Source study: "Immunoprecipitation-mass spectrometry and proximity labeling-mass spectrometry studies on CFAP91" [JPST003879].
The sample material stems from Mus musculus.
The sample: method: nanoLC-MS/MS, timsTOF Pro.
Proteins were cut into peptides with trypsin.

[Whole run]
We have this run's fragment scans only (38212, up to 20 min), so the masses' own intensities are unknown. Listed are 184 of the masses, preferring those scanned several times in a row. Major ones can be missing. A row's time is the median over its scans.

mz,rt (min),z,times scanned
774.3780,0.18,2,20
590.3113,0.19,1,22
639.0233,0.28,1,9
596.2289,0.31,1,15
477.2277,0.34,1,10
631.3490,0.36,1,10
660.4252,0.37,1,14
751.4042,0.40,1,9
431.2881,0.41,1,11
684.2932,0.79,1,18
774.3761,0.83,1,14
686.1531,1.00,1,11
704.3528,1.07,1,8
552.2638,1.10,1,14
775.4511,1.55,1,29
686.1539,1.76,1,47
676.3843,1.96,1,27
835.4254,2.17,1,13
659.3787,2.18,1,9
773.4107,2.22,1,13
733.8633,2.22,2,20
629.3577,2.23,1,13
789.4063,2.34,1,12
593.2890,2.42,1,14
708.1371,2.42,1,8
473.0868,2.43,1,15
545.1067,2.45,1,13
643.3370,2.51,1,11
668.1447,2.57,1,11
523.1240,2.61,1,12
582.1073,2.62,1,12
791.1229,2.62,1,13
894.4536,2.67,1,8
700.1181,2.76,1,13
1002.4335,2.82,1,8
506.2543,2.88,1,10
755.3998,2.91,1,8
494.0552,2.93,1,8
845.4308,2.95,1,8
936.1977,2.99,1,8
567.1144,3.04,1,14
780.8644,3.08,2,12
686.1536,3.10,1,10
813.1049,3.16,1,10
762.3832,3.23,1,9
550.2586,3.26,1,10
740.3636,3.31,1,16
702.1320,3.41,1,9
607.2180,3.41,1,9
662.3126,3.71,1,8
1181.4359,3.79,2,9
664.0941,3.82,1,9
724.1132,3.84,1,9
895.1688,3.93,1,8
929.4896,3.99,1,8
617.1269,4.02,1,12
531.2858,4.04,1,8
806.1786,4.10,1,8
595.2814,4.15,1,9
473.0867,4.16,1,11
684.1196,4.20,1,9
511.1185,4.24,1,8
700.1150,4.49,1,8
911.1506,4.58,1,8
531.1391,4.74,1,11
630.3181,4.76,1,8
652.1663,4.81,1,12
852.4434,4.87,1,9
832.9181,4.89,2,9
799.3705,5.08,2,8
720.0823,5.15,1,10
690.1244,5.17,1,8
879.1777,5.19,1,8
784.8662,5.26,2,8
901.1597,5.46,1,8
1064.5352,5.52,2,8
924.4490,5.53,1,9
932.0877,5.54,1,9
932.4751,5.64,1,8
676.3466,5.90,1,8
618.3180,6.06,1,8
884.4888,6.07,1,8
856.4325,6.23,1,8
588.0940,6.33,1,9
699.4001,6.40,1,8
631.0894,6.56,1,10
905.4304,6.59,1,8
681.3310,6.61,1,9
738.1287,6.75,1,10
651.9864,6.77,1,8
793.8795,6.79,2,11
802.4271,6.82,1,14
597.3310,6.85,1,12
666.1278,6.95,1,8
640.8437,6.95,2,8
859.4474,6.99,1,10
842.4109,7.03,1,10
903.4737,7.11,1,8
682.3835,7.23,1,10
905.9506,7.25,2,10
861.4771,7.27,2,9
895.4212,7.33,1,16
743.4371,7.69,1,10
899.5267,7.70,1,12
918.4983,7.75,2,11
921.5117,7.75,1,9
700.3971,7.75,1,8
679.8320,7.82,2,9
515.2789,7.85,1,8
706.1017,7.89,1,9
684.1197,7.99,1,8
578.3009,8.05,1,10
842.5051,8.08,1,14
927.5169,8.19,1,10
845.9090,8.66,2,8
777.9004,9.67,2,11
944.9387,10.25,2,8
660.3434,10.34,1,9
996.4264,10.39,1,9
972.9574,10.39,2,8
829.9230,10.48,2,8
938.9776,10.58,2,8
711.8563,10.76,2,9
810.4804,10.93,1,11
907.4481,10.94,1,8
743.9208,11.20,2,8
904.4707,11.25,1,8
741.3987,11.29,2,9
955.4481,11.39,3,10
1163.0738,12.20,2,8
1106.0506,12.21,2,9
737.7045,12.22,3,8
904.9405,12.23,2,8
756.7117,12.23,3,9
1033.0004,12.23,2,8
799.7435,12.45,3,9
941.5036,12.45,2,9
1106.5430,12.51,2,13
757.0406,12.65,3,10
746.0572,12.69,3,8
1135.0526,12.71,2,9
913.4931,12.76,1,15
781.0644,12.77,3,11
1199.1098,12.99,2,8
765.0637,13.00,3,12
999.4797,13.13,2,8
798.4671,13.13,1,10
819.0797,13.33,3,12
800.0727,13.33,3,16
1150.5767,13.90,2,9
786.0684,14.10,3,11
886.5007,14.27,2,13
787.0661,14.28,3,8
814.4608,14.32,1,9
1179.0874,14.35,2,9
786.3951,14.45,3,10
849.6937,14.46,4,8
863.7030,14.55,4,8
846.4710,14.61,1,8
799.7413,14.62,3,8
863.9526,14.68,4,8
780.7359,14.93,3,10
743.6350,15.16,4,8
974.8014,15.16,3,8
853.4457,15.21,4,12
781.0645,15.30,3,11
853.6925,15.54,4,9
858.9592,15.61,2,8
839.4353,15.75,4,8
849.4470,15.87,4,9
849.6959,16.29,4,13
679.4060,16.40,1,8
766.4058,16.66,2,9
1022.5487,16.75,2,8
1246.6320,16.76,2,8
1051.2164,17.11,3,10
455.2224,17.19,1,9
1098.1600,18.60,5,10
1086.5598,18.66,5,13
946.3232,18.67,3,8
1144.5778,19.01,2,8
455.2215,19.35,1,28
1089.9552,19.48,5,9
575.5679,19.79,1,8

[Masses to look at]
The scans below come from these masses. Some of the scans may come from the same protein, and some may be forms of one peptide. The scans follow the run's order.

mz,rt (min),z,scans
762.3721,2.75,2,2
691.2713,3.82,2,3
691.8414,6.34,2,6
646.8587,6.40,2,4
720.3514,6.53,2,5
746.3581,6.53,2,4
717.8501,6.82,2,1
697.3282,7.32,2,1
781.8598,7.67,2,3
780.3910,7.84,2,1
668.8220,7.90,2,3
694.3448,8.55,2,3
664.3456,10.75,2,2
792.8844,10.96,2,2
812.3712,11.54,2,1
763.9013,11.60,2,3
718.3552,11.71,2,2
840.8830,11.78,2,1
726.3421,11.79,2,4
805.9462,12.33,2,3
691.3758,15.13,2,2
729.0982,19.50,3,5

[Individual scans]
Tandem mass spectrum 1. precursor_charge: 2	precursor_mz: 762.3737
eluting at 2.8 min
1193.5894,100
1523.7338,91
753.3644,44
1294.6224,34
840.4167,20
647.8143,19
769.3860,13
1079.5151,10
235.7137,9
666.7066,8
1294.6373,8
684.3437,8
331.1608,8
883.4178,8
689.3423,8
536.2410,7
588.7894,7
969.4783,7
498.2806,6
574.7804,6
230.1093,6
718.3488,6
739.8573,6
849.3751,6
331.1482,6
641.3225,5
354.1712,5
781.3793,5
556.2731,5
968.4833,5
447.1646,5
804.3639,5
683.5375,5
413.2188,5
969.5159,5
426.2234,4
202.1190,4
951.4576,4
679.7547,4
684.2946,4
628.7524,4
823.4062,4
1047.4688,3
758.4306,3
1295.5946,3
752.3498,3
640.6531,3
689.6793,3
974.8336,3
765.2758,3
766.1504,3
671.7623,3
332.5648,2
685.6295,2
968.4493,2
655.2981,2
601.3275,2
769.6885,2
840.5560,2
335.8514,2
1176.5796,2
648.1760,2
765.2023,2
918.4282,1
Putative IDs:
  [+57.0215]-TATPQQAQEVHEK (moderate)
Protein: Triosephosphate isomerase (Tpi1, P17751), if the peptide is right
Explained peaks: y3 (413.22); y5 (641.32); y6 (769.39); y7 (840.42); y8 (968.48); y10 (1193.59); y11 (1294.64); y11++ (647.81); b2 (230.11); b3 (331.16); b5 (556.27); b6 (684.34); b8 (883.42); y6-NH3 (752.35); y7-NH3 (823.41); y8-NH3 (951.46); y9-NH3 (1079.52); y10-NH3 (1176.58); y10-NH3++ (588.79); a2 (202.12); parent-H2O++ (753.36); parent (1523.73)

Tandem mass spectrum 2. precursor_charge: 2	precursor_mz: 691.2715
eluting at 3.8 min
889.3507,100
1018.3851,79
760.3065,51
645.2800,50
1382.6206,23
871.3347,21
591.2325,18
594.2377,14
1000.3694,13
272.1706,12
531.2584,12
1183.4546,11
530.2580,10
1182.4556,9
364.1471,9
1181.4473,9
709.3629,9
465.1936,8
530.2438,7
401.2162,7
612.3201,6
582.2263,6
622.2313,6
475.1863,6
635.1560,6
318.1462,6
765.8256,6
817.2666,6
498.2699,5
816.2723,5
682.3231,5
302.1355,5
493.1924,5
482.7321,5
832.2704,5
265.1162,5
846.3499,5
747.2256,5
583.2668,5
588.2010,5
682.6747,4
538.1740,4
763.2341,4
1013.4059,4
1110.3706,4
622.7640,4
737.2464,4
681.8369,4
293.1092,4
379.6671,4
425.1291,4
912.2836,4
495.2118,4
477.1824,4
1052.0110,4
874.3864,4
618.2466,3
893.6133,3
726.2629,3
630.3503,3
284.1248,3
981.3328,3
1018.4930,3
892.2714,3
Putative IDs:
  EAYEEDDEEPR (very high)
Protein: DnaJ homolog subfamily A member 4 (Dnaja4, Q9JMC3)
Explained peaks: y2 (272.17); y3 (401.22); y4 (530.26); y5 (645.28); y6 (760.31); y7 (889.35); y8 (1018.39); y9 (1181.45); y9++ (591.23); b3 (364.15); b4 (493.19); b5 (622.23); b8 (981.33); b9 (1110.37); y7-H2O (871.33); y8-H2O (1000.37); y9-H2O++ (582.23); y10-NH3++ (618.25); b4-H2O (475.19); a4 (465.19); a5 (594.24); y9 iso1 (1182.46); y9 iso2 (1183.45)

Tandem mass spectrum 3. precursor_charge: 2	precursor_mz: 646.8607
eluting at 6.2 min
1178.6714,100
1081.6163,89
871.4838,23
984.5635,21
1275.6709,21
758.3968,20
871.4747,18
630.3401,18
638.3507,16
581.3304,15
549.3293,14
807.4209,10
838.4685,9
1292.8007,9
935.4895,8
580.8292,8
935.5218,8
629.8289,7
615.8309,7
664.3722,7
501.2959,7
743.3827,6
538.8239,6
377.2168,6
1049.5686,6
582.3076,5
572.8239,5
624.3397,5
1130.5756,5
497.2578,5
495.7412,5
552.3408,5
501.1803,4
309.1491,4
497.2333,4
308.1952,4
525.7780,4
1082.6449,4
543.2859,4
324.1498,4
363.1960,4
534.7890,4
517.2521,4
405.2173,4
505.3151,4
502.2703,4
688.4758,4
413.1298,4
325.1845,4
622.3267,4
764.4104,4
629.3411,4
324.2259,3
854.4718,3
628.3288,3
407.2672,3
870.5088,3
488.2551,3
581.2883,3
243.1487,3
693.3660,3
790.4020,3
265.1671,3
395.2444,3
Putative IDs:
  NPPIIQEEKPK (very high)
Protein: Protein disulfide-isomerase A3 (Pdia3, P27773)
Explained peaks: y4 (501.30); y5 (630.34); y6 (758.40); y7 (871.48); y8 (984.56); y9 (1081.62); y10 (1178.67); b3 (309.15); b9 (1049.57); y10-H2O++ (580.83); y10-NH3++ (581.33); parent-NH3++ (638.35); internal-PPI (308.20); internal-PII (324.23)

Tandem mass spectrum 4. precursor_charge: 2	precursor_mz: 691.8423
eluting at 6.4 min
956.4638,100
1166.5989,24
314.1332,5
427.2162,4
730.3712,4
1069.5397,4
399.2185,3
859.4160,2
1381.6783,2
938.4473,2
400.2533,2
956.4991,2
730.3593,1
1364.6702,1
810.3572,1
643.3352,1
Putative IDs:
  SEPIPESNEGPVK (very high)
Protein: Protein disulfide-isomerase A3 (Pdia3, P27773)
Explained peaks: y4 (400.25); y6 (643.34); y7 (730.37); y8 (859.42); y9 (956.46); y10 (1069.54); y11 (1166.60); b3 (314.13); b4 (427.22); y9-H2O (938.45); a4 (399.22)

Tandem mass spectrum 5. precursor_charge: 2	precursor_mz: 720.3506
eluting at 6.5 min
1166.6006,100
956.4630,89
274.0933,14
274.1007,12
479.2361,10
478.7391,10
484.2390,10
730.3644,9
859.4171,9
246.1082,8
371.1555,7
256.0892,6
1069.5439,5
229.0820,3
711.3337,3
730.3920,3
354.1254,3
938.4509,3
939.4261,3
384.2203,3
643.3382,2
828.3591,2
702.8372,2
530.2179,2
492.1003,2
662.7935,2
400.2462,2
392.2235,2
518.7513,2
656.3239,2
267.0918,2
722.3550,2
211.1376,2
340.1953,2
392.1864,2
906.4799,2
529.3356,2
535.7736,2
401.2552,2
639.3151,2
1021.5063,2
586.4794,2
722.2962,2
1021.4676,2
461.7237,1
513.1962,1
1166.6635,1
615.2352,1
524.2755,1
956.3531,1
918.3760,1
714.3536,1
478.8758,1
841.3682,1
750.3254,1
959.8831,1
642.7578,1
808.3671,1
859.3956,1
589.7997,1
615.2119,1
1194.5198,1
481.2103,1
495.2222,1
Compared with scan 4, this peptide measures about 57.02 Da heavier. Shared peaks include scan 4's y6, y7, y8, y9, y10 and y11. Moved by the same mass: that scan's b3 to 371.16, b4 to 484.24.
Putative IDs:
  [+57.0215]-SEPIPESNEGPVK (moderate)
Protein: Protein disulfide-isomerase A3 (Pdia3, P27773), if the peptide is right
Explained peaks: y6 (643.34); y7 (730.36); y8 (859.42); y9 (956.46); y9++ (478.74); y10 (1069.54); y11 (1166.60); b2 (274.10); b3 (371.16); b4 (484.24); b11 (1194.52); y9-H2O (938.45); y9-NH3 (939.43); y12-H2O++ (639.32); b2-H2O (256.09); a2 (246.11); y9++ iso1 (479.24)

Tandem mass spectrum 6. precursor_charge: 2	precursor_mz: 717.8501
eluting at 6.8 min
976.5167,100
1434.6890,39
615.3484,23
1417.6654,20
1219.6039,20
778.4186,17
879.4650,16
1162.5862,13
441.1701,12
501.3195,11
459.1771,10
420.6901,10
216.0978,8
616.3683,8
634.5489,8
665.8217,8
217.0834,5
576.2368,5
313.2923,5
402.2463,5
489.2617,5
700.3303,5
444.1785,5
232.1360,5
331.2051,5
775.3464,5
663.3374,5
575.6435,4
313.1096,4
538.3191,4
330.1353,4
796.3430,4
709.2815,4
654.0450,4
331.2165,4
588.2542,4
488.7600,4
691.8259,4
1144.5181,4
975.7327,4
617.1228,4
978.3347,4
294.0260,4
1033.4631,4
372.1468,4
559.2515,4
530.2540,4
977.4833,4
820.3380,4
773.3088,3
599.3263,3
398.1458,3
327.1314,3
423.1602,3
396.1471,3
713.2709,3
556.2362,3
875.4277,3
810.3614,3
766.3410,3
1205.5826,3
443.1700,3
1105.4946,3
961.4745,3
Putative IDs:
  SQGGEPTYNVAVGR (very high)
Protein: Profilin-2 (Pfn2, Q9JJV2)
Explained peaks: y2 (232.14); y3 (331.21); y4 (402.25); y5 (501.32); y6 (615.35); y7 (778.42); y8 (879.47); y9 (976.52); y9++ (488.76); y11 (1162.59); y12 (1219.60); b2 (216.10); b4 (330.14); b5 (459.18); b6 (556.24); b8 (820.34); b10 (1033.46); y13-NH3++ (665.82); b4-NH3 (313.11); b5-H2O (441.17); parent (1434.69); internal-QGGE (372.15); y9++ iso1 (489.26)

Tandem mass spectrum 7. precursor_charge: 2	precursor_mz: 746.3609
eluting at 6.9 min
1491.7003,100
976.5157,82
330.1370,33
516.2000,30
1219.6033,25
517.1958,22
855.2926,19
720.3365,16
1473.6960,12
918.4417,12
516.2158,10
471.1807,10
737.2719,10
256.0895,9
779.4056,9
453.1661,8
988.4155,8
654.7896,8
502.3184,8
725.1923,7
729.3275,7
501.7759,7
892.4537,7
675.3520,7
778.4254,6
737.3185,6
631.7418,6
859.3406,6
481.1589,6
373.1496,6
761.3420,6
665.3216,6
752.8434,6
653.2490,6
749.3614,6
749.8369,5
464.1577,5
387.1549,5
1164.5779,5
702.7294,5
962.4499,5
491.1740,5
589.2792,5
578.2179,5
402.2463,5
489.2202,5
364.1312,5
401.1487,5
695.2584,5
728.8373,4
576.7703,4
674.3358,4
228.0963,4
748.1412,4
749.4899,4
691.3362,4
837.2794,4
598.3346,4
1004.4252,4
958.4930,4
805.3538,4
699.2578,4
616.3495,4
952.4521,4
Relative to scan 6, this peptide measures about 57.02 Da heavier. The peaks in common include scan 6's y4, y7, y9 and y12. Shifted by that mass: scan 6's b4 to 387.15, b5 to 516.20.
Putative IDs:
  [+57.0215]-SQGGEPTYNVAVGR (high)
Protein: Profilin-2 (Pfn2, Q9JJV2)
Explained peaks: y4 (402.25); y7 (778.43); y9 (976.52); y12 (1219.60); y13++ (674.34); b3 (330.14); b4 (387.15); b5 (516.20); y6-NH3 (598.33); y9-H2O (958.49); y13-H2O++ (665.32); b2-NH3 (256.09)

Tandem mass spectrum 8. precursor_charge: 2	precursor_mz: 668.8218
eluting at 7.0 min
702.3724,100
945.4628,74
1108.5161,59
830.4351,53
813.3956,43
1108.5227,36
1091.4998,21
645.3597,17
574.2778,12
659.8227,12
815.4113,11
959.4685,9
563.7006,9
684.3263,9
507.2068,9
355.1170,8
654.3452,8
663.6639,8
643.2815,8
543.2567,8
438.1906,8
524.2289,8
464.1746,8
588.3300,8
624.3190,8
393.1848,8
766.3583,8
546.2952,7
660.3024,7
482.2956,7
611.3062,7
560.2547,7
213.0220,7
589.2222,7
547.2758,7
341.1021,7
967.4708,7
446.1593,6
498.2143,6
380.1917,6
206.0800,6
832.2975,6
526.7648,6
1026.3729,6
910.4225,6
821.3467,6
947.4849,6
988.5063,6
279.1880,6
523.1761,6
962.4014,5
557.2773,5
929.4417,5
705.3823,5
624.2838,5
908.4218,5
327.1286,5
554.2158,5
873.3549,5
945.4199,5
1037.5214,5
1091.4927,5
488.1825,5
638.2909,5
Putative IDs:
  DIYDQGGEQAIK (very high)
Protein: DnaJ homolog subfamily A member 4 (Dnaja4, Q9JMC3)
Explained peaks: y5 (588.33); y6 (645.36); y7 (702.37); y8 (830.44); y9 (945.46); y10 (1108.52); y11++ (611.31); b4 (507.21); y8-NH3 (813.40); y10-NH3 (1091.50); parent-H2O++ (659.82); parent-NH3++ (660.30); internal-YDQG (464.17)

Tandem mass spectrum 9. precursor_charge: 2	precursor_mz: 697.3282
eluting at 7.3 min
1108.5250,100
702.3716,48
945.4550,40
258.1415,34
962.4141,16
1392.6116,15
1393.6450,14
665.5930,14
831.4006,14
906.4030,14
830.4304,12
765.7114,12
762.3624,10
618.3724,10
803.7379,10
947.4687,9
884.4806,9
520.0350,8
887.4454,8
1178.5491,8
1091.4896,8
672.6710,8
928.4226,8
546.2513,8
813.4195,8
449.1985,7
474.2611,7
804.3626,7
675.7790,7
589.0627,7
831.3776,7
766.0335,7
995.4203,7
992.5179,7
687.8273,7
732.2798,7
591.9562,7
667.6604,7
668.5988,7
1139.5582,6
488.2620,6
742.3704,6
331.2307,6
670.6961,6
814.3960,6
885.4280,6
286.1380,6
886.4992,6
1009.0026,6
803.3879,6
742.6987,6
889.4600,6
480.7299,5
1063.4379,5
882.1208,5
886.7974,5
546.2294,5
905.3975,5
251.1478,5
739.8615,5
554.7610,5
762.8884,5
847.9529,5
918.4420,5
Putative IDs:
  [+57.0215]-DIYDQGGEQAIK (very low)
  D[+57.0215]IYDQGGEQAIK (very low)
Protein: DnaJ homolog subfamily A member 4 (Dnaja4, Q9JMC3), if the peptide is right
Explained peaks (first sequence): y3 (331.23); y7 (702.37); y8 (830.43); y9 (945.46); y10 (1108.53); y10++ (554.76); b2 (286.14); b3 (449.20); y9-NH3 (928.42); y10-NH3 (1091.49); y10-NH3++ (546.25); b6-NH3 (732.28); a2 (258.14); parent (1393.65)

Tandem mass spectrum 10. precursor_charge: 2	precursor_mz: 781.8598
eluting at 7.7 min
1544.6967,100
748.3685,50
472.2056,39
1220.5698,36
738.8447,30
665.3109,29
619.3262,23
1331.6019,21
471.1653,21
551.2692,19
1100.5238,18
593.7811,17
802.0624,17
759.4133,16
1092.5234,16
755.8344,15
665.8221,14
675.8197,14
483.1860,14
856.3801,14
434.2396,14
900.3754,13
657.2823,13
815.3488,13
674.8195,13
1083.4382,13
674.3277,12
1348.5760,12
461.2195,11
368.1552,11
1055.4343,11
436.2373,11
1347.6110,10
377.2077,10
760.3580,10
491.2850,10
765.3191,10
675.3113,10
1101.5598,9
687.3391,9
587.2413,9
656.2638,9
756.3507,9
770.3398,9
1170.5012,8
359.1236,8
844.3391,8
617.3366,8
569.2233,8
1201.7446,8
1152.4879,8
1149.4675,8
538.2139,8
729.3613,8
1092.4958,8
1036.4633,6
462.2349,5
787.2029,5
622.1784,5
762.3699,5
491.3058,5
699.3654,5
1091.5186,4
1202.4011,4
Putative IDs:
  SQQQDDIEELETK (very high)
Protein: Serine/threonine-protein kinase WNK1 (Wnk1, P83741)
Explained peaks: y3 (377.21); y5 (619.33); y6 (748.37); y9 (1091.52); y11 (1347.61); y11++ (674.33); b5 (587.24); b7 (815.35); y11-H2O++ (665.31); b5-H2O (569.22); b9-H2O (1055.43)

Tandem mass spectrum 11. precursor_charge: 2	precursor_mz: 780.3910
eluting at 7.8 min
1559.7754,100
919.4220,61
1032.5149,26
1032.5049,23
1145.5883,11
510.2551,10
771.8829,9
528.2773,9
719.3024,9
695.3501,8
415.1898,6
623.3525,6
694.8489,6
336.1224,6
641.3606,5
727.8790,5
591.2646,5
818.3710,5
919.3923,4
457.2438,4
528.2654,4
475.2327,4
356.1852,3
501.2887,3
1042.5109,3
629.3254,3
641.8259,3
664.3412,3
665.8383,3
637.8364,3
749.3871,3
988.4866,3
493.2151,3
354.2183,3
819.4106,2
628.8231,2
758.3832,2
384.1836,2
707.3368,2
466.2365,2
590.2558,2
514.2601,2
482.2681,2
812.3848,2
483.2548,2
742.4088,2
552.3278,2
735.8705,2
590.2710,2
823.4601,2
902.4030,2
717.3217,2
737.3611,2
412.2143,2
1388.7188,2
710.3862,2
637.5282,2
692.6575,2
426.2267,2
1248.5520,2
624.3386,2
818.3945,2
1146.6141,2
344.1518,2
Putative IDs:
  ATGGQIITVEDHYR (very high)
Protein: Transketolase-like protein 2 (Tktl2, Q9D4D4)
Explained peaks: y3 (475.23); y4 (590.27); y5 (719.30); y6 (818.37); y7 (919.42); y8 (1032.51); y9 (1145.59); y11++ (665.84); b5 (415.19); b6 (528.28); b7 (641.36); b8 (742.41); y7-NH3 (902.40); y10-NH3++ (628.82); y13-H2O++ (735.87); b7-H2O (623.35); b7-NH3 (624.34); b9-H2O (823.46); parent-NH3++ (771.88); parent (1559.78); internal-TGGQ (344.15); y10-NH3++ iso1 (629.33)

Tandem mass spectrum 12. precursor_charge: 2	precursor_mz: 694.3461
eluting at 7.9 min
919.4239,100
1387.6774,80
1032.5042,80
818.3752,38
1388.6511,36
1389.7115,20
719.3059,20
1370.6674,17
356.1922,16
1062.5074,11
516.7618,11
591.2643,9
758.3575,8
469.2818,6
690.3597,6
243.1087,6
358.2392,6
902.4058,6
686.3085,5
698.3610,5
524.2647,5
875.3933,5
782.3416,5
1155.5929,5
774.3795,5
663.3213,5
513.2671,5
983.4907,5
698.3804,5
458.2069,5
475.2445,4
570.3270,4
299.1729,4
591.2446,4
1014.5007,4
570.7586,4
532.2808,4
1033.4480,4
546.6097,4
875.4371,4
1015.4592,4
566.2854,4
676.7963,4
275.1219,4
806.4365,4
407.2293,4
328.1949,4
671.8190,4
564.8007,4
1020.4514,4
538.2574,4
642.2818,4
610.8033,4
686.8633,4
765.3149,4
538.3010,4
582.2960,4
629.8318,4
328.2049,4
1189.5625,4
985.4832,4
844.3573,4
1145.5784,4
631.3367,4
Relative to scan 11, this peptide measures about 172.09 Da lighter. Recurring here: scan 11's y3, y5, y6, y7, y8 and y9. Shifted by that mass: that scan's b6 to 356.19 (b4 here), b7 to 469.28 (b5 here), b8 to 570.33 (b6 here).
Putative IDs:
  GGQIITVEDHYR (very high)
Protein: Transketolase-like protein 2 (Tktl2, Q9D4D4)
Explained peaks: y3 (475.24); y5 (719.31); y6 (818.38); y7 (919.42); y8 (1032.50); y8++ (516.76); y9 (1145.58); b3 (243.11); b4 (356.19); b5 (469.28); b6 (570.33); y3-NH3 (458.21); y7-NH3 (902.41); y8-H2O (1014.50); a4 (328.19); internal-GQI (299.17)

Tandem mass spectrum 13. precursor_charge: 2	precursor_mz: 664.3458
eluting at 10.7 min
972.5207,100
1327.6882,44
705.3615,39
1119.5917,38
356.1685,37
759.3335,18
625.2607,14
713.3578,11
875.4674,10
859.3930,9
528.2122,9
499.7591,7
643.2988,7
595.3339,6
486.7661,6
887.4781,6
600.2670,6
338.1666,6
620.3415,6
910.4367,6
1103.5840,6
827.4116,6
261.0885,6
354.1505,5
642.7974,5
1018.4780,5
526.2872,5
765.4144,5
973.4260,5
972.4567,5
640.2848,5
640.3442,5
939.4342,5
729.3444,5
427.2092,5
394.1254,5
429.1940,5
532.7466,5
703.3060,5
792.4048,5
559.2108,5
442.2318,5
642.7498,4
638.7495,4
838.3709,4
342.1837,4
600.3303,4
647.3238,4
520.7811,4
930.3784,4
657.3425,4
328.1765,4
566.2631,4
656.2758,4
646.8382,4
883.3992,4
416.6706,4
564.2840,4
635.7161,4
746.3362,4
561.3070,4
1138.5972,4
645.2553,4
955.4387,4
Putative IDs:
  AHFPGLPQASFR (high)
Protein: ENTH domain containing 1 (Enthd1, E9Q1Z2)
Explained peaks: y6 (705.36); y8 (875.47); y9 (972.52); y9++ (486.77); y10 (1119.59); b3 (356.17); a3 (328.18); parent (1327.69)

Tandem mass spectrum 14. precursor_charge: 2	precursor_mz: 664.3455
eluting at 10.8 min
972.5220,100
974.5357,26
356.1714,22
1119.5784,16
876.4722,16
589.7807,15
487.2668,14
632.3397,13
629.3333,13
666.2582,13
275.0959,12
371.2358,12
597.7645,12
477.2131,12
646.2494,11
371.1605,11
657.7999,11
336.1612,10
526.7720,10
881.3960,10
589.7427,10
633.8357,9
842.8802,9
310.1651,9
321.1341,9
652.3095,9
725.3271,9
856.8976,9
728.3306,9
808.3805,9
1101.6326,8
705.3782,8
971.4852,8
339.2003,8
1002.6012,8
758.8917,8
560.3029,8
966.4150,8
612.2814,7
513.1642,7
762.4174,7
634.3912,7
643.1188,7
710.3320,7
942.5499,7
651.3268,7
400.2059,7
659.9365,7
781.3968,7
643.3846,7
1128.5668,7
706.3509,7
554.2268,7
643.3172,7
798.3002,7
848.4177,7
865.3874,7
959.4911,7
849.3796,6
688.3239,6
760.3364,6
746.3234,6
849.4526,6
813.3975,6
The same precursor as scan 13 and at about the same time. Recurring here: that scan's b3, y6, y9 and y10.
Putative IDs:
  AHFPGLPQASFR (high)
Protein: ENTH domain containing 1 (Enthd1, E9Q1Z2)
Explained peaks: y6 (705.38); y9 (972.52); y10 (1119.58); y10++ (560.30); b3 (356.17); internal-LPQ (339.20)

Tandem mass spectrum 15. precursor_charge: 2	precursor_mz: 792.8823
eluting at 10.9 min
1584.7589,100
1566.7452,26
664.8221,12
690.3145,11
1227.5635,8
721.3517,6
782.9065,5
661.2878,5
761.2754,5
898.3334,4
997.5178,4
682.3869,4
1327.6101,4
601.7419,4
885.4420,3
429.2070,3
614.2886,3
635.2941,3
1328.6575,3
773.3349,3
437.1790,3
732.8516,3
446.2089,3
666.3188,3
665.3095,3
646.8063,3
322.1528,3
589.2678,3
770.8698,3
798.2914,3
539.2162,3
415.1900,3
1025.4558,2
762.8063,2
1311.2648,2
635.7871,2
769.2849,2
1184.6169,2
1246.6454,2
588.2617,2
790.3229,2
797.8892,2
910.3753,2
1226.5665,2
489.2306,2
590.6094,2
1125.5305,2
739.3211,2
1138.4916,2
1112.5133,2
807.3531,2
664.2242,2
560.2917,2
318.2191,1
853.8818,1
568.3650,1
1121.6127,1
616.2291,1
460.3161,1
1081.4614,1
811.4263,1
Putative IDs: unassigned

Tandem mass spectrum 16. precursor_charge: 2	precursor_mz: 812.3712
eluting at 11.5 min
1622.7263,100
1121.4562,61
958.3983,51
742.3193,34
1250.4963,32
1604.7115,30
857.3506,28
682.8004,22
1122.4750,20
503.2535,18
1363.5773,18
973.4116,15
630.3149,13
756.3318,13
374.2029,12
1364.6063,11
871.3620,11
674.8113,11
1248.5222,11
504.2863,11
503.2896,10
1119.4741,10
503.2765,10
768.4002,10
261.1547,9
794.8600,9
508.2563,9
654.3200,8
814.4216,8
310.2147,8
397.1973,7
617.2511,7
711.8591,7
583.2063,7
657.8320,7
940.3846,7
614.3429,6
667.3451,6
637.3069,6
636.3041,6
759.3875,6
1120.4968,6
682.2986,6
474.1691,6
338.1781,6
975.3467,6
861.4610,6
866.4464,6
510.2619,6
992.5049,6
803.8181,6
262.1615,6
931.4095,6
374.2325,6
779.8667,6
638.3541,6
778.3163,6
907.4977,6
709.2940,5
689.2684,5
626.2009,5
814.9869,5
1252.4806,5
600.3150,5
Putative IDs:
  LFLEYTDSSYEEK (very high)
Protein: Glutathione S-transferase Mu 7 (Gstm7, Q80W21)
Explained peaks: y6 (742.32); y7 (857.35); y8 (958.40); y9 (1121.46); y10 (1250.50); y11 (1363.58); y11++ (682.30); b2 (261.15); b4 (503.29); y8-H2O (940.38); y10-NH3++ (617.25)

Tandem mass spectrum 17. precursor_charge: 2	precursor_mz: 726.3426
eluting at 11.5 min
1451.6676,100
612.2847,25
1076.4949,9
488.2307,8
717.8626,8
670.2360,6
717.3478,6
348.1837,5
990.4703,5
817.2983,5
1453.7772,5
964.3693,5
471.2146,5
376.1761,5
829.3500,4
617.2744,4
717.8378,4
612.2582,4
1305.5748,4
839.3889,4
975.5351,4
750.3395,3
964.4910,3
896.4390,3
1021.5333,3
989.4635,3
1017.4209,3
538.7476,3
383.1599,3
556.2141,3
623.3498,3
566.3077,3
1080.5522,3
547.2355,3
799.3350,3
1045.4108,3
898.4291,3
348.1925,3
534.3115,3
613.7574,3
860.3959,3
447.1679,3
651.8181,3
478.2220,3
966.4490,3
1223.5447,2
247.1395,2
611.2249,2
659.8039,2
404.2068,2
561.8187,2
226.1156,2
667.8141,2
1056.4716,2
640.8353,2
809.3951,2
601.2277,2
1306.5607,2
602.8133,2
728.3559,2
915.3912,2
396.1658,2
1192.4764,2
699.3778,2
Putative IDs:
  DLFSDGH[+57.0215]SEFLK (low)
  DLFSD[+57.0215]GHSEFLK (very low)
Protein: Protein disulfide-isomerase A3 (Pdia3, P27773), if the peptide is right
Explained peaks (first sequence): y5 (623.35); y8 (989.46); y9 (1076.49); y9++ (538.75); y10 (1223.54); y10++ (612.28); b7 (829.35); b9 (1045.41); b10 (1192.48); b11 (1305.57); a3 (348.19); a9 (1017.42); parent-H2O++ (717.35); parent-NH3++ (717.84); parent (1451.67)

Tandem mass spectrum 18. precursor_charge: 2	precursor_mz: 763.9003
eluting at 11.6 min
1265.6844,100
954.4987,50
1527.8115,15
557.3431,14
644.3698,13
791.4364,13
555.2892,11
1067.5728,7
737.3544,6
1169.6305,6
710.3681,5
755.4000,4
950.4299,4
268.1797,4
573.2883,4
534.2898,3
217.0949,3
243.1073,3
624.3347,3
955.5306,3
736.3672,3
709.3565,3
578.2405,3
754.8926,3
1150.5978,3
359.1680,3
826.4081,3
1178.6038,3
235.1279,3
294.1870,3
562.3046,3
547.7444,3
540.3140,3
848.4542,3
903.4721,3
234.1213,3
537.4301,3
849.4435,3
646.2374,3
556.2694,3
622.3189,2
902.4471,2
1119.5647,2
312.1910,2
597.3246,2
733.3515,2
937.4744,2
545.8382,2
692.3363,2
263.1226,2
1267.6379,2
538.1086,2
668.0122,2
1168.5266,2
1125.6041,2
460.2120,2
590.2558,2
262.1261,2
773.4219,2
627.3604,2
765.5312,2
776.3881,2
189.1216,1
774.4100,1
Putative IDs:
  [+57.0215]-GFPTIYFSPANKK (moderate)
Protein: Protein disulfide-isomerase A3 (Pdia3, P27773), if the peptide is right
Explained peaks: y5 (557.34); y6 (644.37); y7 (791.44); y8 (954.50); y9 (1067.57); y9++ (534.29); y11 (1265.68); b3 (359.17); b4 (460.21); b5 (573.29); b6 (736.37); y5-NH3 (540.31); y7-H2O (773.42); y7-NH3 (774.41); y8-NH3 (937.47); y10-H2O (1150.60); y11-H2O++ (624.33); b5-H2O (555.29); a2 (234.12); parent-H2O++ (754.89); parent-NH3++ (755.40); internal-PTI (312.19); internal-PTIYF (622.32); internal-PTIYFS (709.36)

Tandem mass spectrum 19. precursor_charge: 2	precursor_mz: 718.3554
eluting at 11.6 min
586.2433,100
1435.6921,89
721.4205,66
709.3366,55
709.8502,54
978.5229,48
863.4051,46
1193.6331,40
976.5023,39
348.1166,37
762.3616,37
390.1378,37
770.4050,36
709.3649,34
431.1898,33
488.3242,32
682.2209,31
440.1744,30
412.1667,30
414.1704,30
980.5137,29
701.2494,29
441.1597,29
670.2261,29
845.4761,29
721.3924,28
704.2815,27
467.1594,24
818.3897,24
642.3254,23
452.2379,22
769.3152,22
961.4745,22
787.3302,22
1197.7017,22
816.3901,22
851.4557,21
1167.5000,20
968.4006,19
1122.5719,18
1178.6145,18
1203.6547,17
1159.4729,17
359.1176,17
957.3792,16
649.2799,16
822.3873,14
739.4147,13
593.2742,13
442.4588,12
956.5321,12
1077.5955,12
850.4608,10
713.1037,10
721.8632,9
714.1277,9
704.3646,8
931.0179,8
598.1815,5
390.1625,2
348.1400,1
Putative IDs:
  QDDVQEAYNLIK (high)
Protein: Intraflagellar transport protein 56 (Ift56, Q8BS45)
Explained peaks: y6 (721.42); y7 (850.46); y8 (978.52); y9 (1077.60); b3 (359.12); b5 (586.24); b4-H2O (440.17); b4-NH3 (441.16); parent (1435.69)

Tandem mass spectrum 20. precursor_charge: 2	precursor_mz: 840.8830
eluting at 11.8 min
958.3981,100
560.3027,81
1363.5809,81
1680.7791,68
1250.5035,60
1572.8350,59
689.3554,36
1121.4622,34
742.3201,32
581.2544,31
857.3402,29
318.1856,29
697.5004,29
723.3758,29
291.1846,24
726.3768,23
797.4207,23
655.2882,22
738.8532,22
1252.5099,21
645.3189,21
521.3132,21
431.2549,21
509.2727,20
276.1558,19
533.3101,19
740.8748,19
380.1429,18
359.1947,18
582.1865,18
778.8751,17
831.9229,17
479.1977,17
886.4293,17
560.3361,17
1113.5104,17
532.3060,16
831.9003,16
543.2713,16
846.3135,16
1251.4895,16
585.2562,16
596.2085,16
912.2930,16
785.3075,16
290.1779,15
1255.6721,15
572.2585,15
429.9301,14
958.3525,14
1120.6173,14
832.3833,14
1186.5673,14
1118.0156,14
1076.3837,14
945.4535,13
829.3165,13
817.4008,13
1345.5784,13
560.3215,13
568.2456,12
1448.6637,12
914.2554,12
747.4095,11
Relative to scan 16, this peptide measures about 57.02 Da heavier. The peaks in common include that scan's y6, y7, y8, y9, y10 and y11. Shifted by that mass: that scan's b2 to 318.19, b4 to 560.30.
Putative IDs:
  [+57.0215]-LFLEYTDSSYEEK (moderate)
Protein: Glutathione S-transferase Mu 7 (Gstm7, Q80W21), if the peptide is right
Explained peaks: y2 (276.16); y5 (655.29); y6 (742.32); y7 (857.34); y8 (958.40); y9 (1121.46); y10 (1250.50); y11 (1363.58); b2 (318.19); b4 (560.30); b5 (723.38); b9 (1113.51); y11-H2O (1345.58); parent-NH3++ (832.38); internal-YTD (380.14)

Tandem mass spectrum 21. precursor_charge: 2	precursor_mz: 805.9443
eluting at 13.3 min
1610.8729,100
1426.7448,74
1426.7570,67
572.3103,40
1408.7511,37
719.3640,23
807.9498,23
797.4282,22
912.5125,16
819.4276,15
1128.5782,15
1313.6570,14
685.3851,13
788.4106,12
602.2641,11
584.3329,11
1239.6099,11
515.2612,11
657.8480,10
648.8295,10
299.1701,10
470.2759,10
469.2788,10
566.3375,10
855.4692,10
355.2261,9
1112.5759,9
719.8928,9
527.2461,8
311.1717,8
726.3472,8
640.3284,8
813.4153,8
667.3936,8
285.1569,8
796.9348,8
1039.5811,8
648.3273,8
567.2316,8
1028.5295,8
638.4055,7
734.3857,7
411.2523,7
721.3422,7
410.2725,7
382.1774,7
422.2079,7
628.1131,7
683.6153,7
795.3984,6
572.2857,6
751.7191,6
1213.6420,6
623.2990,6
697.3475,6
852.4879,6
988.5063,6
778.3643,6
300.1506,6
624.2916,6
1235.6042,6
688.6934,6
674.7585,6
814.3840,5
Putative IDs:
  IAIGQTDNIIYVYK (very high)
Protein: Intraflagellar transport protein 172 homolog (Ift172, Q6VH22)
Explained peaks: y4 (572.31); y5 (685.39); y7 (912.51); y9 (1128.58); y11 (1313.66); y12 (1426.76); b4 (355.23); b6 (584.33); b8 (813.42); b10 (1039.58); y10-NH3 (1239.61); y11-H2O++ (648.33); y11-NH3++ (648.83); y12-H2O (1408.75); b6-H2O (566.34); b8-H2O (795.40); parent-H2O++ (796.93); parent-NH3++ (797.43); parent (1610.87); internal-IGQ (299.17)

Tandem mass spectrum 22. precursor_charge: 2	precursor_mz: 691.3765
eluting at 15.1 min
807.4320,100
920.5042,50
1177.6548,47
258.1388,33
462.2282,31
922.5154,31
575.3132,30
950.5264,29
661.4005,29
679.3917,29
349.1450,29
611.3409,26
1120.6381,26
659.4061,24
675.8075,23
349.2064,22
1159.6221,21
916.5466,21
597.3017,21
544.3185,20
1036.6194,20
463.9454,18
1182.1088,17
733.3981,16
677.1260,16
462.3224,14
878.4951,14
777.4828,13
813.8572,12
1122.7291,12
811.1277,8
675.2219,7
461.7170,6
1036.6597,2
Putative IDs:
  [+57.0215]-FGSLLPIHPVTSG (high)
Protein: Serine/threonine-protein phosphatase 2A activator (Ptpa, P58389)
Explained peaks: y6 (597.30); y8 (807.43); y9 (920.50); y11 (1120.64); y12 (1177.65); b3 (349.15); b4 (462.23); b5 (575.31); b8 (922.52); internal-PIHPV (544.32)

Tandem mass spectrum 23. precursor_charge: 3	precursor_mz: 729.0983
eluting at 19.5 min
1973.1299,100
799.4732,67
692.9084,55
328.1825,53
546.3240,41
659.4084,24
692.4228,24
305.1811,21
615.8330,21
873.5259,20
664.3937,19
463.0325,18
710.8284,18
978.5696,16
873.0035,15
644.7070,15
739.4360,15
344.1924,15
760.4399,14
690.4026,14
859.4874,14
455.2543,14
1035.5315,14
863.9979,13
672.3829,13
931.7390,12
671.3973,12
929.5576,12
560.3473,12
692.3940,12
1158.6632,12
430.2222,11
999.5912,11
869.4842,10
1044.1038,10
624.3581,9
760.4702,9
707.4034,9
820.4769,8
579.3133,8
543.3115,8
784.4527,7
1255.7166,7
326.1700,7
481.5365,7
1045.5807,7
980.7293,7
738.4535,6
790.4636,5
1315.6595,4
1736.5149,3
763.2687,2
Putative IDs:
  VIDLFTIKPLDAVTIIQSAK (very high)
Protein: Transketolase-like protein 2 (Tktl2, Q9D4D4)
Explained peaks: y3 (305.18); y5 (546.32); y6 (659.41); y7 (760.47); y10 (1045.58); y11 (1158.66); y13++ (692.42); y15++ (799.47); y16++ (873.00); y17++ (929.56); y18 (1973.13); b3 (328.18); b11 (1255.72); b15++ (820.48); y15-H2O++ (790.46); y16-H2O++ (864.00); y18-NH3++ (978.57); b7-H2O (784.45); internal-PLD (326.17)

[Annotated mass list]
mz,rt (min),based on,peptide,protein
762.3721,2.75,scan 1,[+57.0215]-TATPQQAQEVHEK (uncertain),"Tpi1, if the peptide is right"
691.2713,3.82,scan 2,EAYEEDDEEPR,Dnaja4
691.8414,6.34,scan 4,SEPIPESNEGPVK,Pdia3
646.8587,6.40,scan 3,NPPIIQEEKPK,Pdia3
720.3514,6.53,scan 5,[+57.0215]-SEPIPESNEGPVK (uncertain),"Pdia3, if the peptide is right"
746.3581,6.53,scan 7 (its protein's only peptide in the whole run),[+57.0215]-SQGGEPTYNVAVGR,Pfn2 (rests on one peptide)
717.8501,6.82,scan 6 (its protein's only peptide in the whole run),SQGGEPTYNVAVGR,Pfn2 (rests on one peptide)
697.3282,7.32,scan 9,[+57.0215]-DIYDQGGEQAIK (only a guess),"Dnaja4, if the peptide is right"
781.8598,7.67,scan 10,SQQQDDIEELETK,Wnk1
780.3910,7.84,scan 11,ATGGQIITVEDHYR,Tktl2
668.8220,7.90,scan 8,DIYDQGGEQAIK,Dnaja4
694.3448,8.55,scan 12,GGQIITVEDHYR,Tktl2
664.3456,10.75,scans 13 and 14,AHFPGLPQASFR,Enthd1
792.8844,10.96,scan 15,not assigned,-
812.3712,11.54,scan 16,LFLEYTDSSYEEK,Gstm7
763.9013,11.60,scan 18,[+57.0215]-GFPTIYFSPANKK (uncertain),"Pdia3, if the peptide is right"
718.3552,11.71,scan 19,QDDVQEAYNLIK,Ift56
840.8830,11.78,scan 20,[+57.0215]-LFLEYTDSSYEEK (uncertain),"Gstm7, if the peptide is right"
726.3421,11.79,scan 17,DLFSDGH[+57.0215]SEFLK (only a guess),"Pdia3, if the peptide is right"
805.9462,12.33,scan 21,IAIGQTDNIIYVYK,Ift172
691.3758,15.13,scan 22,[+57.0215]-FGSLLPIHPVTSG,Ptpa
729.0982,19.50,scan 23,VIDLFTIKPLDAVTIIQSAK,Tktl2

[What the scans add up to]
- Scans 2 and 8: 2 peptides of DnaJ homolog subfamily A member 4 (Dnaja4, Q9JMC3). These scans cover residues 62-73 and 379-389 of its 397 residues. Scan 9 may belong here too.
- Scans 3 and 4: 2 peptides of Protein disulfide-isomerase A3 (Pdia3, P27773). These scans cover residues 367-379 and 486-496 of its 505 residues. Scans 5, 17 and 18 may belong here too.
- Scans 11, 12 and 23: 3 peptides of Transketolase-like protein 2 (Tktl2, Q9D4D4). These scans cover residues 536-569 of its 627 residues.